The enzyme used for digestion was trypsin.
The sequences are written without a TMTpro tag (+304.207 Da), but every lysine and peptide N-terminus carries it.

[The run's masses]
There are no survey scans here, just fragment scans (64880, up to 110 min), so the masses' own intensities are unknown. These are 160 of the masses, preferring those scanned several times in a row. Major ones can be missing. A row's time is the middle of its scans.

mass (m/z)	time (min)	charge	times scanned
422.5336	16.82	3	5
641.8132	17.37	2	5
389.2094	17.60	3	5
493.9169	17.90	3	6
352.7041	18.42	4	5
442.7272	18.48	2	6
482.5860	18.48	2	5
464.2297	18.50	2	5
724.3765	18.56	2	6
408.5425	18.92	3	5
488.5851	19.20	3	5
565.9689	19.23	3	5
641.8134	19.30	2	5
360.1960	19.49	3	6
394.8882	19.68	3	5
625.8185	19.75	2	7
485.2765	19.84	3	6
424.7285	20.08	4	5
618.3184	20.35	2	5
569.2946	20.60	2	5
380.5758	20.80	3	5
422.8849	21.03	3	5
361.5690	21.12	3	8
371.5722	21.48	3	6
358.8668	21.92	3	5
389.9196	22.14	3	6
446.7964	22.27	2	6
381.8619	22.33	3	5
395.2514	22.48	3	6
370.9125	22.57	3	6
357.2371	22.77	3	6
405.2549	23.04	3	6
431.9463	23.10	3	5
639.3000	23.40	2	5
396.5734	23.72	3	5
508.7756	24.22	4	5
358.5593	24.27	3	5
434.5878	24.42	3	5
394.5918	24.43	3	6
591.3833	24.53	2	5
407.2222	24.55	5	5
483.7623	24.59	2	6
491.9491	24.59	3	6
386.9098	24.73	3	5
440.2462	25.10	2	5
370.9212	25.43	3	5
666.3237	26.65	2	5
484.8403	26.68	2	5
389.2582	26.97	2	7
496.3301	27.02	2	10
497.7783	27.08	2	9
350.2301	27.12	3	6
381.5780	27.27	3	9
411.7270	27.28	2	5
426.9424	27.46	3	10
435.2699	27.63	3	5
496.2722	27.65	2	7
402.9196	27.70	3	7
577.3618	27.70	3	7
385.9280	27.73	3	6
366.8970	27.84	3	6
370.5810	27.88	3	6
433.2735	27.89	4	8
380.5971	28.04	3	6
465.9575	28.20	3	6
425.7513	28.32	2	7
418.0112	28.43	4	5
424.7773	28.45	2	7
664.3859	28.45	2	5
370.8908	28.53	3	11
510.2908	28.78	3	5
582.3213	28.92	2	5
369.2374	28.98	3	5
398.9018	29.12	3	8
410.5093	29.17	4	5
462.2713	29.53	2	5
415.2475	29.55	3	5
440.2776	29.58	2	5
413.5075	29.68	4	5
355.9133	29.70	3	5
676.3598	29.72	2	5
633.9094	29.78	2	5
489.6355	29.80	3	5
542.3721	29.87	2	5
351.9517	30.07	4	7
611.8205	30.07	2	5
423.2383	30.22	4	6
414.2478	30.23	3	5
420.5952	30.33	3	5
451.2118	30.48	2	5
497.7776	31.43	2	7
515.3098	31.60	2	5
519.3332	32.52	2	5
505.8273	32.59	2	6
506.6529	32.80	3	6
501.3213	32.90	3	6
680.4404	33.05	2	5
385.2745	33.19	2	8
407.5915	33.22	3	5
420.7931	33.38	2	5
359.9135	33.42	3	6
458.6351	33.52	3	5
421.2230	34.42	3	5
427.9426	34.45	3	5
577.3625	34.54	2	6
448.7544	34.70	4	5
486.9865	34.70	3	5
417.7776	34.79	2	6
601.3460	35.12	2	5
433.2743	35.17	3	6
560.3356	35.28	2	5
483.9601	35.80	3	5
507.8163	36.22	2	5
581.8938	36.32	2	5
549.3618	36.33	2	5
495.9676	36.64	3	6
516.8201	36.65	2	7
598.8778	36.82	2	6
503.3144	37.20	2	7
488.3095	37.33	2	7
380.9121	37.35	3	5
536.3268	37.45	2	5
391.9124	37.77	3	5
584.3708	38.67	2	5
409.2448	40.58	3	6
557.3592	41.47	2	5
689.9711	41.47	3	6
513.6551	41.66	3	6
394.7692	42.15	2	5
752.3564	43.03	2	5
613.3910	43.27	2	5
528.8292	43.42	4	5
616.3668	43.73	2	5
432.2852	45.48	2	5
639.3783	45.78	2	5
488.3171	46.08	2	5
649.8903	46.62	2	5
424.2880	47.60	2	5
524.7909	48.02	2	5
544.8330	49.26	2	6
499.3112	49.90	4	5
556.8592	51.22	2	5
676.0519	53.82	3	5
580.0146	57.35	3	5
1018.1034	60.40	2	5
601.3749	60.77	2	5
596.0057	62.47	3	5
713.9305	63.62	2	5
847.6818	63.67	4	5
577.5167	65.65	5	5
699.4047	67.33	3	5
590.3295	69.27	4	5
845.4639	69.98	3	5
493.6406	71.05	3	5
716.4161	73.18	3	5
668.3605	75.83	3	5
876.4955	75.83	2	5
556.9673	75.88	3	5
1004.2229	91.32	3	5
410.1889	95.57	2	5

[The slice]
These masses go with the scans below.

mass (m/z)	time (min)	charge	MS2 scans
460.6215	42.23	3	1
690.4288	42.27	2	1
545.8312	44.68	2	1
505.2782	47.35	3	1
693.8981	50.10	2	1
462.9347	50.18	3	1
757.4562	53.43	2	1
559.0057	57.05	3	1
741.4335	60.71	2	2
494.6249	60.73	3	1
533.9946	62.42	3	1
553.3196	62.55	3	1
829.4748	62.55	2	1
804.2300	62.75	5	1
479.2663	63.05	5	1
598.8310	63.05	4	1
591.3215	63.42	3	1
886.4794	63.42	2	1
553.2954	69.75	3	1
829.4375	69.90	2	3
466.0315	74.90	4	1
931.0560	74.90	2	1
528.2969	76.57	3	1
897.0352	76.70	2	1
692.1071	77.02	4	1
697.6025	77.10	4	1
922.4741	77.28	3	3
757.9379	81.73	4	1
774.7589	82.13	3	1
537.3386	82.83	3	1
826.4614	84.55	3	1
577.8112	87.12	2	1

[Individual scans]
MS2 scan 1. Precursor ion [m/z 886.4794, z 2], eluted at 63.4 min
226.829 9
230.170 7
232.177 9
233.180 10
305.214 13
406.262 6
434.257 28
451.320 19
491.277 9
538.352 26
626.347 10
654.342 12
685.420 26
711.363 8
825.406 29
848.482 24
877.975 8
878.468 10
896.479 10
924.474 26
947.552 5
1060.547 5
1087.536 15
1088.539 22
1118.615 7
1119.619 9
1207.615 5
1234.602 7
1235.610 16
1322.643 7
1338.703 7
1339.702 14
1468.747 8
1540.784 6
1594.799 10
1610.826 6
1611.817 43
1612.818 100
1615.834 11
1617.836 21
Proposed peptide: EGYGNVYFSK
Conf.: 99%
Lower-ranked matches: none close
Peak identities:
451.32	y1
538.35	y2
685.42	y3
848.48	y4
947.55	y5
1118.62	y7
1338.70	y9
434.26	b1
491.28	b2
654.34	b3
711.36	b4
825.41	b5
924.47	b6
1087.54	b7
1234.60	b8
406.26	a1
626.35	a3
896.48	a6
305.21	cleaved tag
1119.62	y7 M+1

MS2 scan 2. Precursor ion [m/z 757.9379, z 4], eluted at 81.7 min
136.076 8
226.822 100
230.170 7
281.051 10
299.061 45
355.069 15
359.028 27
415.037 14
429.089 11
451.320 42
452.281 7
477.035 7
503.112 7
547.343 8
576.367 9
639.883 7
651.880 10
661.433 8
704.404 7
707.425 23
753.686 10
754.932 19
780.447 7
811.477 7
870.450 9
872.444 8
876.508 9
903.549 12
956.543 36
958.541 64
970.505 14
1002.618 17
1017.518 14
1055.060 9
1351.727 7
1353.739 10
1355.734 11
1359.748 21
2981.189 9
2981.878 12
Proposed peptide: KALTEANGDIELAIENMRK
Conf.: 90%
Lower-ranked matches: none close
Peak identities:
451.32	y1
639.88	y8++
704.40	y9++
576.37	b5++
754.93	b9++
811.48	b10++
753.69	parent-NH3++++

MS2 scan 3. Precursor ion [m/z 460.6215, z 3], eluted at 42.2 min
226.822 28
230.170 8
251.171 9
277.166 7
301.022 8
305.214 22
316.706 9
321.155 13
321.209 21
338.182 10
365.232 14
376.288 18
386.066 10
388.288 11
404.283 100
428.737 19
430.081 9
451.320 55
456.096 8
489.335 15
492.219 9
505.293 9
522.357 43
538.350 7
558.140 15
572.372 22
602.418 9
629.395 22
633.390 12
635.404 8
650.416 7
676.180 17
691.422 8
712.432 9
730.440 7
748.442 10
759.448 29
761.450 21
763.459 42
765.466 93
Proposed peptide: VPAGTQAK
Conf.: 99%
Lower-ranked matches: none close
Peak identities:
451.32	y1
522.36	y2
650.42	y3
404.28	b1
572.37	b3
629.40	b4
730.44	b5
633.39	y3-NH3
712.43	b5-H2O
376.29	a1
305.21	cleaved tag

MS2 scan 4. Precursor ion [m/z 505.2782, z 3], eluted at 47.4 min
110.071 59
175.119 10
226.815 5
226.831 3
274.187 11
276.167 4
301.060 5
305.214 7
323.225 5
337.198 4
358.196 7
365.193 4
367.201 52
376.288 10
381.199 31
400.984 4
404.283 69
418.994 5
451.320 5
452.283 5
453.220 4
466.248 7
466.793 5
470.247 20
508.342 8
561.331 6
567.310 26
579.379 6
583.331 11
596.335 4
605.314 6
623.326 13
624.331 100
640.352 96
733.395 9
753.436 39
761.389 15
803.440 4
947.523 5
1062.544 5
Proposed peptide: FDGHIGIGHTR
Conf.: 99%
Lower-ranked matches: none close
Peak identities:
175.12	y1
276.17	y2
470.25	y4
583.33	y5
640.35	y6
753.44	y7
947.52	y9
1062.54	y10
452.28	b1
567.31	b2
624.33	b3
761.39	b4
381.20	b4++
466.25	b6++
453.22	y4-NH3
623.33	y6-NH3
596.34	a3
733.40	a4
365.19	internal-GHIG
110.07	immonium H
305.21	cleaved tag

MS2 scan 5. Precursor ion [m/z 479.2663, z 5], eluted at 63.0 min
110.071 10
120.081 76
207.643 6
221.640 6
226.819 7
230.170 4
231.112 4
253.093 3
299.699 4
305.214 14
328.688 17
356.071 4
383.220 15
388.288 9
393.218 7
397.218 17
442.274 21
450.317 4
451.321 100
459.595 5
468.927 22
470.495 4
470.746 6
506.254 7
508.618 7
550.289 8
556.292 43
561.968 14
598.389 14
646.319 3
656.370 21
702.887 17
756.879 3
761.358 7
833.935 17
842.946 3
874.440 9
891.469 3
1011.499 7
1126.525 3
Proposed peptide: HVDHLDRLNFDQFK
Conf.: 99%
Lower-ranked matches: none close
Peak identities:
451.32	y1
598.39	y2
299.70	y2++
442.27	b1
221.64	b1++
656.37	b3
328.69	b3++
397.22	b4++
393.22	b7+++
702.89	b9++
468.93	b9+++
833.94	b11++
556.29	b11+++
253.09	internal-DH
110.07	immonium H
120.08	immonium F
305.21	cleaved tag

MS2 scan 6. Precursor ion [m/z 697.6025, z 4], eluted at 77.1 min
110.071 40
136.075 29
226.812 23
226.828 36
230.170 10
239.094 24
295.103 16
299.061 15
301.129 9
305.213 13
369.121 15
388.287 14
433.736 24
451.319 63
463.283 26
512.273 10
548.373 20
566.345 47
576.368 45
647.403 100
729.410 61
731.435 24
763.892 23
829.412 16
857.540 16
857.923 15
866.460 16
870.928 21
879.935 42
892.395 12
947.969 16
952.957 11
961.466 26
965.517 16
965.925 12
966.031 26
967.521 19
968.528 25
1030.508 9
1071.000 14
Proposed peptide: TGIAPLFNEEQMTYHYDK plus a sodium ion in place of a proton (+21.982 Da), site not determined
Conf.: 90%
Lower-ranked matches: none close
Peak identities:
451.32	y1
566.35	y2
729.41	y3
866.46	y4
433.74	y4++
892.40	y11++
965.93	y12++
1071.00	y14++
463.28	b2
576.37	b3
647.40	b4
857.54	b6
548.37	a3
301.13	internal-YH
110.07	immonium H
136.08	immonium Y
305.21	cleaved tag

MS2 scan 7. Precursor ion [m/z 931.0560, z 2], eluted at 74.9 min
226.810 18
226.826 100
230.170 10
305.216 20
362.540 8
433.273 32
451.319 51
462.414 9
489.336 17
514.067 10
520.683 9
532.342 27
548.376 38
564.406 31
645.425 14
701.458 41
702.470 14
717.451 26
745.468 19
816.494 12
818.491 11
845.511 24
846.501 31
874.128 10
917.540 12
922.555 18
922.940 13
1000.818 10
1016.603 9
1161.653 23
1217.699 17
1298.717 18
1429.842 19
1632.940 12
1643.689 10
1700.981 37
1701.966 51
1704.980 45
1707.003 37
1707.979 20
Proposed peptide: QVLAEVTDHLK
Conf.: 99%
Lower-ranked matches: none close
Peak identities:
451.32	y1
564.41	y2
701.46	y3
816.49	y4
917.54	y5
1016.60	y6
433.27	b1
532.34	b2
645.43	b3
845.51	b5
922.56	parent-NH3++
305.22	cleaved tag

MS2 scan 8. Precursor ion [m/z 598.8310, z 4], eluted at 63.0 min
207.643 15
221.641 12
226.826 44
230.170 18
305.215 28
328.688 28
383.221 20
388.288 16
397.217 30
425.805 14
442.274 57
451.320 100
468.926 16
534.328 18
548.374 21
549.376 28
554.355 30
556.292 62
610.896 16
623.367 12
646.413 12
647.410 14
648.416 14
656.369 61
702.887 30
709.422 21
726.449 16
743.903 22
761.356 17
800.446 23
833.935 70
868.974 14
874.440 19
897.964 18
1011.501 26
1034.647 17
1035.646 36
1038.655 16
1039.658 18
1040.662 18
Same neutral mass as scan 5, in a different charge state and at about the same time. Shared peaks include scan 5's b3, b3++, b4++, b9++, b9+++, b11++, b11+++ and y1.
Proposed peptide: HVDHLDRLNFDQFK
Conf.: 99%
Lower-ranked matches: none close
Peak identities:
451.32	y1
726.45	y3
743.90	y9++
800.45	y10++
868.97	y11++
442.27	b1
221.64	b1++
656.37	b3
328.69	b3++
397.22	b4++
702.89	b9++
468.93	b9+++
833.94	b11++
556.29	b11+++
897.96	b12++
709.42	y3-NH3
305.22	cleaved tag

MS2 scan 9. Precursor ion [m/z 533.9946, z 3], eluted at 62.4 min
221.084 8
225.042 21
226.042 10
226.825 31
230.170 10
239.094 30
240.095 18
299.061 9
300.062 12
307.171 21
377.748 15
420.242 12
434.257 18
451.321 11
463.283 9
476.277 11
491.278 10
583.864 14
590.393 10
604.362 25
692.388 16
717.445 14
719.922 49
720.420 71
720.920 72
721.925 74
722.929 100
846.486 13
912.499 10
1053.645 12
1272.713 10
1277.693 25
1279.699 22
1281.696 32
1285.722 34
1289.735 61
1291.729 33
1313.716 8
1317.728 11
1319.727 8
Proposed peptide: EIGLEFKR
Conf.: 90%
Lower-ranked matches: none close
Peak identities:
377.75	y3++
1053.65	y6
583.86	y7++
434.26	b1
604.36	b3
717.45	b4
846.49	b5
590.39	y2-NH3

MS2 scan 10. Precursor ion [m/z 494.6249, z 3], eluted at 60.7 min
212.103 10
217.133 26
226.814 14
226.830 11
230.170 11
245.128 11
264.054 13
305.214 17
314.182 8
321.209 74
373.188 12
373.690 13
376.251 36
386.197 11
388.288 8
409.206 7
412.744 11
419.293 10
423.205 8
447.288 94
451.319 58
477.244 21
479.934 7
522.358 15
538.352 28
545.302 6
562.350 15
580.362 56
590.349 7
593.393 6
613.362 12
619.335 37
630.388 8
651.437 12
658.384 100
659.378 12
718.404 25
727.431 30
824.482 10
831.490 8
Proposed peptide: AAPNPFEK
Conf.: 99%
Lower-ranked matches: none close
Peak identities:
451.32	y1
580.36	y2
727.43	y3
824.48	y4
412.74	y4++
376.25	b1
447.29	b2
658.38	b4
562.35	y2-H2O
545.30	y7-NH3++
419.29	a2
630.39	a4
212.10	internal-PN
217.13	internal-PF-CO
245.13	internal-PF
305.21	cleaved tag

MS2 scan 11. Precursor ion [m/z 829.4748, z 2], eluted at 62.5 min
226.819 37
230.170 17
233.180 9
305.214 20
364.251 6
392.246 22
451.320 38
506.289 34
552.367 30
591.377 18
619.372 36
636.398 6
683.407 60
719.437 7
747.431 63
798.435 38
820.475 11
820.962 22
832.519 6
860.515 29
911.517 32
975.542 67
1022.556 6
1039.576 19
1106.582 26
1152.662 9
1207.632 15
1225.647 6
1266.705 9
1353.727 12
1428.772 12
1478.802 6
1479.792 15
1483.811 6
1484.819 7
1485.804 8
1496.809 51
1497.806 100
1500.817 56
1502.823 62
Proposed peptide: SNLQLDMTK
Conf.: 99%
Lower-ranked matches: none close
Peak identities:
451.32	y1
552.37	y2
683.41	y3
798.44	y4
911.52	y5
1039.58	y6
1152.66	y7
1266.71	y8
392.25	b1
506.29	b2
619.37	b3
747.43	b4
860.52	b5
975.54	b6
1106.58	b7
1207.63	b8
1022.56	y6-NH3
364.25	a1
591.38	a3
719.44	a4
832.52	a5
820.48	parent-H2O++
820.96	parent-NH3++
305.21	cleaved tag

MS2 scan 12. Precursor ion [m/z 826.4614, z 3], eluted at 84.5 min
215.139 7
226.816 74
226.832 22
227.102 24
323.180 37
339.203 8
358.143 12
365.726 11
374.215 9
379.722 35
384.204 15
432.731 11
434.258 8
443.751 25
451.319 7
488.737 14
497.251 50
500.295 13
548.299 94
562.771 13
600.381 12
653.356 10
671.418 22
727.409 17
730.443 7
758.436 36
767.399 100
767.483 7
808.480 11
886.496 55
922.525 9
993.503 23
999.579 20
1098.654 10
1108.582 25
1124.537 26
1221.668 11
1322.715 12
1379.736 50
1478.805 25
Proposed peptide: ENPLQIVGTIN[Deamidated]ANHALLAQR
Conf.: 80%
Lower-ranked matches: ENPLQIVGTINAN[Deamidated]HALLAQR (prob. 10%)
The doubt is over which residue is modified.
Peak identities (top candidate):
374.22	y3
600.38	y5
671.42	y6
808.48	y7
922.53	y8
1108.58	y10
1221.67	y11
1322.72	y12
1379.74	y13
1478.81	y14
434.26	b1
548.30	b2
758.44	b4
886.50	b5
999.58	b6
1098.65	b7
730.44	a4
215.14	internal-TI
339.20	internal-PLQ

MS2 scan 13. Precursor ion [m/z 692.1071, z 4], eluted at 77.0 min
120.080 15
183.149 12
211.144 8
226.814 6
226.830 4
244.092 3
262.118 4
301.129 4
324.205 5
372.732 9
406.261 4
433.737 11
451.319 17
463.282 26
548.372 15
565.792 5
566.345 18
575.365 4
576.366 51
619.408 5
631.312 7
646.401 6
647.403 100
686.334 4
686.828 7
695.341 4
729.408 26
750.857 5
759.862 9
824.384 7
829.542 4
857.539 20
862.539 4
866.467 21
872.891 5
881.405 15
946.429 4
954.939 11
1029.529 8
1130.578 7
Relative to scan 6, this peptide measures about 21.98 Da lighter. Shared peaks include scan 6's b3, b4, b6, y1, y2, y3, y4 and y4++. Moved by the same mass, divided by the ion's charge: that scan's y11++ to 881.41, y12++ to 954.94.
Proposed peptide: TGIAPLFNEEQMTYHYDK
Conf.: 99%
Lower-ranked matches: none close
Peak identities:
451.32	y1
566.35	y2
729.41	y3
866.47	y4
433.74	y4++
1029.53	y5
1130.58	y6
565.79	y6++
631.31	y7++
695.34	y8++
759.86	y9++
824.38	y10++
881.41	y11++
954.94	y12++
406.26	b1
463.28	b2
576.37	b3
647.40	b4
857.54	b6
686.33	y8-H2O++
686.83	y8-NH3++
750.86	y9-H2O++
872.89	y11-NH3++
946.43	y12-NH3++
548.37	a3
619.41	a4
829.54	a6
183.15	internal-PL-CO
211.14	internal-PL
244.09	internal-NE
262.12	internal-FN
301.13	internal-YH
120.08	immonium F

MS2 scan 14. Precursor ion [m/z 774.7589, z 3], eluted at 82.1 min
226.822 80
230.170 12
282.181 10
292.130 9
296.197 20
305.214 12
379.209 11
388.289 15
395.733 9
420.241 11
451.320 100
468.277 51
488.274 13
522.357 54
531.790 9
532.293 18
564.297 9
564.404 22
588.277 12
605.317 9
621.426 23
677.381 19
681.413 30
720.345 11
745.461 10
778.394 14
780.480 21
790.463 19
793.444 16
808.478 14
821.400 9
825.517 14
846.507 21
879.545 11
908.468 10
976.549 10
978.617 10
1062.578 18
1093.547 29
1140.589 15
Proposed peptide: YPLDN[Deamidated]GQLYQGFVAK
Conf.: 98%
Lower-ranked matches: none close
Peak identities:
451.32	y1
522.36	y2
621.43	y3
825.52	y5
468.28	b1
793.44	b4
908.47	b5
1093.55	b7
305.21	cleaved tag

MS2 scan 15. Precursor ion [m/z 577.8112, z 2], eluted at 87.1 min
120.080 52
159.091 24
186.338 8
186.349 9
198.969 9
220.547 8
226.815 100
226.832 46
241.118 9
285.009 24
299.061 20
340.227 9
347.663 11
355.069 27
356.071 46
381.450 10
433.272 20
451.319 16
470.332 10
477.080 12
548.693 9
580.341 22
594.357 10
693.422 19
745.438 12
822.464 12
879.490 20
Proposed peptide: none found

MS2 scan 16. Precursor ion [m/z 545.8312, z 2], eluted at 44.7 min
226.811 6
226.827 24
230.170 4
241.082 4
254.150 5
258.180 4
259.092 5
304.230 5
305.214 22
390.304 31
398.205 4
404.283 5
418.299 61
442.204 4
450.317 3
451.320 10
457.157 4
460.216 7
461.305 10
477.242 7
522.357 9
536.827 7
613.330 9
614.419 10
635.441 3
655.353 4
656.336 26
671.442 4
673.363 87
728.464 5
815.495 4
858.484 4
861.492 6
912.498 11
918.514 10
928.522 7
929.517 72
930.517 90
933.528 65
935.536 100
Proposed peptide: IPVGGSTR
Conf.: 99%
Lower-ranked matches: none close
Peak identities:
477.24	y5
673.36	y7
418.30	b1
614.42	b3
671.44	b4
728.46	b5
815.50	b6
460.22	y5-NH3
655.35	y7-H2O
656.34	y7-NH3
390.30	a1
536.83	parent-H2O++
254.15	internal-PVG
398.21	internal-PVGGS
305.21	cleaved tag

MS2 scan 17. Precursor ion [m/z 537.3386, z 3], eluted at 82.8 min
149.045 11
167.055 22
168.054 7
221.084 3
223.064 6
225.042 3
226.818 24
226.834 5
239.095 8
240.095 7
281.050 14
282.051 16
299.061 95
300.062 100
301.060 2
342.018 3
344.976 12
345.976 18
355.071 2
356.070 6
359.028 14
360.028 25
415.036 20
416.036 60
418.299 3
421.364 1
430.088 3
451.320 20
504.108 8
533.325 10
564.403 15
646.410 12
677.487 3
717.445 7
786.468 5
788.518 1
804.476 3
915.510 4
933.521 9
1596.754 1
Proposed peptide: IDLASEIIK
Conf.: 99%
Lower-ranked matches: none close
Peak identities:
451.32	y1
564.40	y2
677.49	y3
418.30	b1
533.33	b2
646.41	b3
717.45	b4
804.48	b5
933.52	b6
788.52	y4-H2O
786.47	b5-H2O
915.51	b6-H2O

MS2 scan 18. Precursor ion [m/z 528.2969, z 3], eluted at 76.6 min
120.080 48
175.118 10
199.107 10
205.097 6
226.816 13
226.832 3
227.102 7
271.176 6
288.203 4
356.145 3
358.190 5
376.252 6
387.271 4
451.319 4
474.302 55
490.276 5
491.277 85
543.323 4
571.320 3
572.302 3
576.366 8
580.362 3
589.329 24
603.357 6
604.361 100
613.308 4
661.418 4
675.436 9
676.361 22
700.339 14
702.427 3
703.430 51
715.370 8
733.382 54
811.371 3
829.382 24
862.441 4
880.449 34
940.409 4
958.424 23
Proposed peptide: ADLVFGSN[Deamidated]SVLR
Conf.: 99%
Lower-ranked matches: none close
Peak identities:
175.12	y1
288.20	y2
387.27	y3
474.30	y4
589.33	y5
676.36	y6
733.38	y7
880.45	y8
376.25	b1
491.28	b2
604.36	b3
703.43	b4
271.18	y2-NH3
571.32	y5-H2O
572.30	y5-NH3
715.37	y7-H2O
358.19	y7-H2O++
862.44	y8-H2O
576.37	a3
675.44	a4
205.10	internal-FG
120.08	immonium F

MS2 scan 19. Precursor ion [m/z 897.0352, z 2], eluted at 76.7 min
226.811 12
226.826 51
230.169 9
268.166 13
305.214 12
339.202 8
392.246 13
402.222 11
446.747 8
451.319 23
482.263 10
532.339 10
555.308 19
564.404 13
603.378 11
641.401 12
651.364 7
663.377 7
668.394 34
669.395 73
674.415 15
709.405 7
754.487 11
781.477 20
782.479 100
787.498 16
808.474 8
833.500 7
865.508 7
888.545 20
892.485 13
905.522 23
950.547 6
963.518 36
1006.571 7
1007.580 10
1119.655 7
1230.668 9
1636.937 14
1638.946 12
Proposed peptide: GGLAALTPEDLK
Conf.: 99%
Lower-ranked matches: none close
Peak identities:
451.32	y1
564.40	y2
808.47	y4
905.52	y5
1006.57	y6
1119.66	y7
532.34	b3
603.38	b4
674.42	b5
787.50	b6
888.55	b7
305.21	cleaved tag

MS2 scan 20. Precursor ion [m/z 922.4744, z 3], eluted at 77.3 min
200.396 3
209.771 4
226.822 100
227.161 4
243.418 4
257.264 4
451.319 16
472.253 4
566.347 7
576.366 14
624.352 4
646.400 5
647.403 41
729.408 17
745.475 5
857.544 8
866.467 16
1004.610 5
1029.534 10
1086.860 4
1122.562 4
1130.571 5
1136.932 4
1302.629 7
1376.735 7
The same neutral mass as scan 13, at another charge and at about the same time. Shared peaks include scan 13's b4, b6, y1, y2, y3, y4, y5 and y6.
Proposed peptide: TGIAPLFNEEQMTYHYDK
Conf.: 99%
Lower-ranked matches: none close
Peak identities:
451.32	y1
566.35	y2
729.41	y3
866.47	y4
1029.53	y5
1130.57	y6
576.37	b3
647.40	b4
857.54	b6
1004.61	b7
1376.74	b10
472.25	internal-PLFN

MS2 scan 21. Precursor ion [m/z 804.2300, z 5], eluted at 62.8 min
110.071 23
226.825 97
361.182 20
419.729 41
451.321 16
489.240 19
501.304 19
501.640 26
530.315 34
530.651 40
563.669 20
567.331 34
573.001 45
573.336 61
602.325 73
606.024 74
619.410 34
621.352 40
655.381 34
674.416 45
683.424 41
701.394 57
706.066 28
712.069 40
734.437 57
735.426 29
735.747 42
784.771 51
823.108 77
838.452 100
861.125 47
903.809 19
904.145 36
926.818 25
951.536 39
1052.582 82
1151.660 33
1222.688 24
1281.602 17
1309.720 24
Proposed peptide: NTTIPTKHSQVFSTAEDNQSAVTIHVLQGER
Conf.: 99%
Lower-ranked matches: none close
Peak identities:
361.18	y3
489.24	y4
602.33	y5
701.39	y6
838.45	y7
419.73	y7++
951.54	y8
1052.58	y9
1151.66	y10
1222.69	y11
1309.72	y12
621.35	b3
734.44	b4
501.30	b8+++
530.32	b9+++
573.00	b10+++
606.02	b11+++
674.42	b7-NH3++
110.07	immonium H
501.64	b8+++ M+1
530.65	b9+++ M+1
573.34	b10+++ M+1

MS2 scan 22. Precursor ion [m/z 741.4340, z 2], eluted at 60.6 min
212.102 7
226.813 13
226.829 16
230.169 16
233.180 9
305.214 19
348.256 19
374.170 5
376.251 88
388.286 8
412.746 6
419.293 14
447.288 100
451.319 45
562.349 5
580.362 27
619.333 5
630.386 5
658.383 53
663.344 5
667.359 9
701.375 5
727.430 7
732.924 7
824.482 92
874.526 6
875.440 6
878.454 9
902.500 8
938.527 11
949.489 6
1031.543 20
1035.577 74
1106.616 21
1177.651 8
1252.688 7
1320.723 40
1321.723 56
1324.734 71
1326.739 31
Same neutral mass as scan 10, in a different charge state and at about the same time. Shared peaks include scan 10's b1, b2, b4, y1, y2, y3, y4 and y4++.
Proposed peptide: AAPNPFEK
Conf.: 99%
Lower-ranked matches: none close
Peak identities:
451.32	y1
580.36	y2
727.43	y3
824.48	y4
412.75	y4++
938.53	y5
1035.58	y6
1106.62	y7
376.25	b1
447.29	b2
658.38	b4
902.50	b6
1031.54	b7
562.35	y2-H2O
348.26	a1
419.29	a2
630.39	a4
732.92	parent-NH3++
212.10	internal-PN
374.17	internal-PFE
305.21	cleaved tag

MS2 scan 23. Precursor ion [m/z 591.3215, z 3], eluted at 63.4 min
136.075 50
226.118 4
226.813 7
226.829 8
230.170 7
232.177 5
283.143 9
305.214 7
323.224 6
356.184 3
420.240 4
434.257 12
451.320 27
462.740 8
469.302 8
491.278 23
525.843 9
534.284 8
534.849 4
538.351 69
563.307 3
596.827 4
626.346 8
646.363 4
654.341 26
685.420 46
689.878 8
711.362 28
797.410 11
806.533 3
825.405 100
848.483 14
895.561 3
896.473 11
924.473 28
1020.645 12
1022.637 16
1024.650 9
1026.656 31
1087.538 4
The same neutral mass as scan 1, in a different charge state and at about the same time. Recurring here: that scan's b4, b5, b6, b7, y1, y2, y3 and y4.
Proposed peptide: EGYGNVYFSK
Conf.: 99%
Lower-ranked matches: none close
Peak identities:
451.32	y1
538.35	y2
685.42	y3
848.48	y4
434.26	b1
491.28	b2
654.34	b3
711.36	b4
825.41	b5
924.47	b6
1087.54	b7
626.35	a3
797.41	a5
896.47	a6
136.08	immonium Y
305.21	cleaved tag

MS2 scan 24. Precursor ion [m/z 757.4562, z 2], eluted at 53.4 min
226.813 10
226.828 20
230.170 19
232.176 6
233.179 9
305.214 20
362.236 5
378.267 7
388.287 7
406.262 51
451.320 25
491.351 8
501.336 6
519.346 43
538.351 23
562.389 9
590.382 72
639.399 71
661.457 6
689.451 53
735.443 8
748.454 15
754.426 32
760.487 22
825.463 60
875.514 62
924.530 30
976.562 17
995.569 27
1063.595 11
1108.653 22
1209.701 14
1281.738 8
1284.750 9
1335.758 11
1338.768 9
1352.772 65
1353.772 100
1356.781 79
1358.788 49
Proposed peptide: TLAVADTSK
Conf.: 99%
Lower-ranked matches: none close
Peak identities:
451.32	y1
538.35	y2
639.40	y3
754.43	y4
825.46	y5
924.53	y6
995.57	y7
1108.65	y8
406.26	b1
519.35	b2
590.38	b3
689.45	b4
760.49	b5
875.51	b6
976.56	b7
1063.60	b8
501.34	b2-H2O
378.27	a1
491.35	a2
562.39	a3
661.46	a4
748.45	parent-H2O++
305.21	cleaved tag

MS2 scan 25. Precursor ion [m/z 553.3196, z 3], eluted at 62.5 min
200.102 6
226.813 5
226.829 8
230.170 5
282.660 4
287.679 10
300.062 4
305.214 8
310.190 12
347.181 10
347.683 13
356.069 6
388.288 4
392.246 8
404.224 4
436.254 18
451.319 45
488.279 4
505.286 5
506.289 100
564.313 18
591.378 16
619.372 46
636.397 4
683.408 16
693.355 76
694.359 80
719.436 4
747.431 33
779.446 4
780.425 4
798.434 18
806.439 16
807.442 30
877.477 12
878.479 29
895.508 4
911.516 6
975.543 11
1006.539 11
Same neutral mass as scan 11, in a different charge state and at about the same time. Shared peaks include that scan's b2, b3, b4, b6, y1, y3, y4 and y5.
Proposed peptide: SNLQLDMTK
Conf.: 99%
Lower-ranked matches: none close
Peak identities:
451.32	y1
683.41	y3
798.43	y4
911.52	y5
392.25	b1
506.29	b2
619.37	b3
747.43	b4
975.54	b6
780.43	y4-H2O
488.28	b2-H2O
591.38	a3
719.44	a4
305.21	cleaved tag

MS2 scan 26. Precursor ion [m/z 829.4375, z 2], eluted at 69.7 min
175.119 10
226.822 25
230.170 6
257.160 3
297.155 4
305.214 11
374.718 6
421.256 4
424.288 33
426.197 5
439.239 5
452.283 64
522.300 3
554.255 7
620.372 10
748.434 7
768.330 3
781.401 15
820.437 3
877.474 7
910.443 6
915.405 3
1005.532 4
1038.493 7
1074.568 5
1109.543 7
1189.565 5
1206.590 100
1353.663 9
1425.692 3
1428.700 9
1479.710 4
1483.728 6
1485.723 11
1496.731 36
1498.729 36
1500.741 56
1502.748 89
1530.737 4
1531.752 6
Proposed peptide: FPAQEQMTFVR
Conf.: 99%
Lower-ranked matches: none close
Peak identities:
175.12	y1
421.26	y3
522.30	y4
781.40	y6
910.44	y7
1038.49	y8
1109.54	y9
1206.59	y10
452.28	b1
620.37	b3
748.43	b4
877.47	b5
1005.53	b6
257.16	y2-NH3
1189.57	y10-NH3
424.29	a1
820.44	parent-H2O++
297.16	internal-PAQ
426.20	internal-PAQE
554.26	internal-PAQEQ
305.21	cleaved tag

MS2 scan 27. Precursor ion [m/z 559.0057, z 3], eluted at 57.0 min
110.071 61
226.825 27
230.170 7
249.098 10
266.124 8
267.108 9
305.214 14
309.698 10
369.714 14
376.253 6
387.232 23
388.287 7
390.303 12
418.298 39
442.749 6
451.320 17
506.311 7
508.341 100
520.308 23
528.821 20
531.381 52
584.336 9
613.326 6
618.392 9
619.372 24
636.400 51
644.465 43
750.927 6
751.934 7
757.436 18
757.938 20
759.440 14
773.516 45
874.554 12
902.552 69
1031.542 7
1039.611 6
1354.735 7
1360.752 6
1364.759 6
Proposed peptide: ILLEEHQGK
Conf.: 99%
Lower-ranked matches: none close
Peak identities:
451.32	y1
508.34	y2
636.40	y3
387.23	y4++
1031.54	y6
418.30	b1
531.38	b2
644.47	b3
902.55	b5
1039.61	b6
520.31	b6++
584.34	b7++
618.39	y3-H2O
619.37	y3-NH3
442.75	y5-H2O++
390.30	a1
874.55	a5
249.10	internal-EH-H2O
266.12	internal-HQ
267.11	internal-EH
110.07	immonium H
305.21	cleaved tag

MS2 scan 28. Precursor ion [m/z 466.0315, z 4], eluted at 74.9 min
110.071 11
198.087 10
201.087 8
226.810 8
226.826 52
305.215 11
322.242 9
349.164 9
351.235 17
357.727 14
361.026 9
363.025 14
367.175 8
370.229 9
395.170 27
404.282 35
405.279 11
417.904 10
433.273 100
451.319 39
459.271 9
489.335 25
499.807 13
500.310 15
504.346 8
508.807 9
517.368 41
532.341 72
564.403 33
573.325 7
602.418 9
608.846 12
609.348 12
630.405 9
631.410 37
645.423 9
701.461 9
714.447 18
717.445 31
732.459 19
The same neutral mass as scan 7, in a different charge state and at about the same time. Shared peaks include that scan's b1, b2, b3, y1, y2 and y3.
Proposed peptide: QVLAEVTDHLK
Conf.: 99%
Lower-ranked matches: none close
Peak identities:
451.32	y1
564.40	y2
701.46	y3
351.24	y3++
459.27	y5++
508.81	y6++
573.33	y7++
608.85	y8++
433.27	b1
532.34	b2
645.42	b3
405.28	a1
504.35	a2
201.09	internal-AE
110.07	immonium H
305.22	cleaved tag
609.35	y8++ M+1

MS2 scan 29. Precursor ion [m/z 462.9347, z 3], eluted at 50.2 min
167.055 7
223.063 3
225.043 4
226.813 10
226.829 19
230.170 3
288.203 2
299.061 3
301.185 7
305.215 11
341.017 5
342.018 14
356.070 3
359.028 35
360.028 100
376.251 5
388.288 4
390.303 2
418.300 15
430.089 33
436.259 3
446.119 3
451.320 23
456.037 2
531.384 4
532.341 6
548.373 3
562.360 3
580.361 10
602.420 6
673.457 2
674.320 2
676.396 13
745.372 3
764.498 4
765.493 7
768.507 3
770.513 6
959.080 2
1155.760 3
Proposed peptide: LNSGMEK
Conf.: 98%
Lower-ranked matches: none close
Peak identities:
451.32	y1
580.36	y2
418.30	b1
532.34	b2
676.40	b4
390.30	a1
305.22	cleaved tag

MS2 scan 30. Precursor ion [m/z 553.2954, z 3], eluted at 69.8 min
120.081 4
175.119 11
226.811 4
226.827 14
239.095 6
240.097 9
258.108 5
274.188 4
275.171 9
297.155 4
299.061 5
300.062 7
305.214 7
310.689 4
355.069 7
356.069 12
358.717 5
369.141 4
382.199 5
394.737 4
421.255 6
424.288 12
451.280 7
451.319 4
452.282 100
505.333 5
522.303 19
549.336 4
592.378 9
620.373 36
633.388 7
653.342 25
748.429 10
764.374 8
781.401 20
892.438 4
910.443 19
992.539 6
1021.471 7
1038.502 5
The same neutral mass as scan 26, in a different charge state and at about the same time. The peaks in common include scan 26's b3, b4, y1, y3, y4, y6, y7 and y8.
Proposed peptide: FPAQEQMTFVR
Conf.: 99%
Lower-ranked matches: none close
Peak identities:
175.12	y1
274.19	y2
421.26	y3
522.30	y4
653.34	y5
781.40	y6
910.44	y7
1038.50	y8
452.28	b1
549.34	b2
620.37	b3
748.43	b4
764.37	y6-NH3
382.20	y6-H2O++
892.44	y7-H2O
1021.47	y8-NH3
424.29	a1
592.38	a3
240.10	internal-QE-H2O
258.11	internal-QE
297.16	internal-PAQ
120.08	immonium F
305.21	cleaved tag

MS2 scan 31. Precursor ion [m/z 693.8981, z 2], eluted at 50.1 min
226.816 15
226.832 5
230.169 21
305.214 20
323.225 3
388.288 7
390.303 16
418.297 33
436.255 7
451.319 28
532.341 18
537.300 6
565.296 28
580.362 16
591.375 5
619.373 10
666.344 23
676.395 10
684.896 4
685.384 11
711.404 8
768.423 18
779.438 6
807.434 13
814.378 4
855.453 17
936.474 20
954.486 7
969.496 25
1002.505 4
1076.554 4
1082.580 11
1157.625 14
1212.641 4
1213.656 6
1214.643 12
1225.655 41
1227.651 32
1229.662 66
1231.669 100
The same neutral mass as scan 29, in a different charge state and at about the same time. Shared peaks include scan 29's b1, b2, b4, y1 and y2.
Proposed peptide: LNSGMEK
Conf.: 99%
Lower-ranked matches: none close
Peak identities:
451.32	y1
580.36	y2
711.40	y3
768.42	y4
855.45	y5
969.50	y6
418.30	b1
532.34	b2
619.37	b3
676.40	b4
807.43	b5
936.47	b6
390.30	a1
591.38	a3
779.44	a5
684.90	parent-H2O++
685.38	parent-NH3++
305.21	cleaved tag

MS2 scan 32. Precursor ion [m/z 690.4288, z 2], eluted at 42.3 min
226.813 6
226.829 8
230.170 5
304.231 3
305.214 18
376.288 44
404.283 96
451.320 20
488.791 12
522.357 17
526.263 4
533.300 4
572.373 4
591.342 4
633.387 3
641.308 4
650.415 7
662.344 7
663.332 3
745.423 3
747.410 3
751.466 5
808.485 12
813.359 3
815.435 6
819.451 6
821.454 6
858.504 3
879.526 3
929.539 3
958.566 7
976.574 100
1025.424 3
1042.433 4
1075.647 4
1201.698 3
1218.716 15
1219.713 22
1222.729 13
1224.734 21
Same neutral mass as scan 3, at another charge and at about the same time. Shared peaks include that scan's b1, b3, y1, y2 and y3.
Proposed peptide: VPAGTQAK
Conf.: 99%
Lower-ranked matches: none close
Peak identities:
451.32	y1
522.36	y2
650.42	y3
751.47	y4
808.49	y5
879.53	y6
976.57	y7
488.79	y7++
404.28	b1
572.37	b3
858.50	b6
929.54	b7
633.39	y3-NH3
958.57	y7-H2O
376.29	a1
526.26	internal-PAGTQA
305.21	cleaved tag

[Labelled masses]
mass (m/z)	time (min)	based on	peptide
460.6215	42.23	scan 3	VPAGTQAK
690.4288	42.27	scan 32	VPAGTQAK
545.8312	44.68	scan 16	IPVGGSTR
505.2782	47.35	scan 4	FDGHIGIGHTR
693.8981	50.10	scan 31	LNSGMEK
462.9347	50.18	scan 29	LNSGMEK
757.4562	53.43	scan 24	TLAVADTSK
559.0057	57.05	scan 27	ILLEEHQGK
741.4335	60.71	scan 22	AAPNPFEK
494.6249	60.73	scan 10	AAPNPFEK
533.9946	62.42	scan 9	EIGLEFKR
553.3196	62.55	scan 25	SNLQLDMTK
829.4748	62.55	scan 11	SNLQLDMTK
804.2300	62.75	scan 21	NTTIPTKHSQVFSTAEDNQSAVTIHVLQGER
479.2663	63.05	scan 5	HVDHLDRLNFDQFK
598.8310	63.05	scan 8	HVDHLDRLNFDQFK
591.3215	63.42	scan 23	EGYGNVYFSK
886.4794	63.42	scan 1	EGYGNVYFSK
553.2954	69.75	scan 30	FPAQEQMTFVR
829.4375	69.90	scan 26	FPAQEQMTFVR
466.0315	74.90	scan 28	QVLAEVTDHLK
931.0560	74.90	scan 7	QVLAEVTDHLK
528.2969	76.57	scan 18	ADLVFGSN[Deamidated]SVLR
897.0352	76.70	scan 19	GGLAALTPEDLK
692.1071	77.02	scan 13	TGIAPLFNEEQMTYHYDK
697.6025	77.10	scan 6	TGIAPLFNEEQMTYHYDK, carrying a sodium ion in place of a proton (+21.982 Da) at an undetermined site
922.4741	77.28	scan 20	TGIAPLFNEEQMTYHYDK
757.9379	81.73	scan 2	KALTEANGDIELAIENMRK
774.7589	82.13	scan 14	YPLDN[Deamidated]GQLYQGFVAK
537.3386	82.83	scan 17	IDLASEIIK
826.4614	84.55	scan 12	ENPLQIVGTIN[Deamidated]ANHALLAQR (site uncertain)
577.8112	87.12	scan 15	not assigned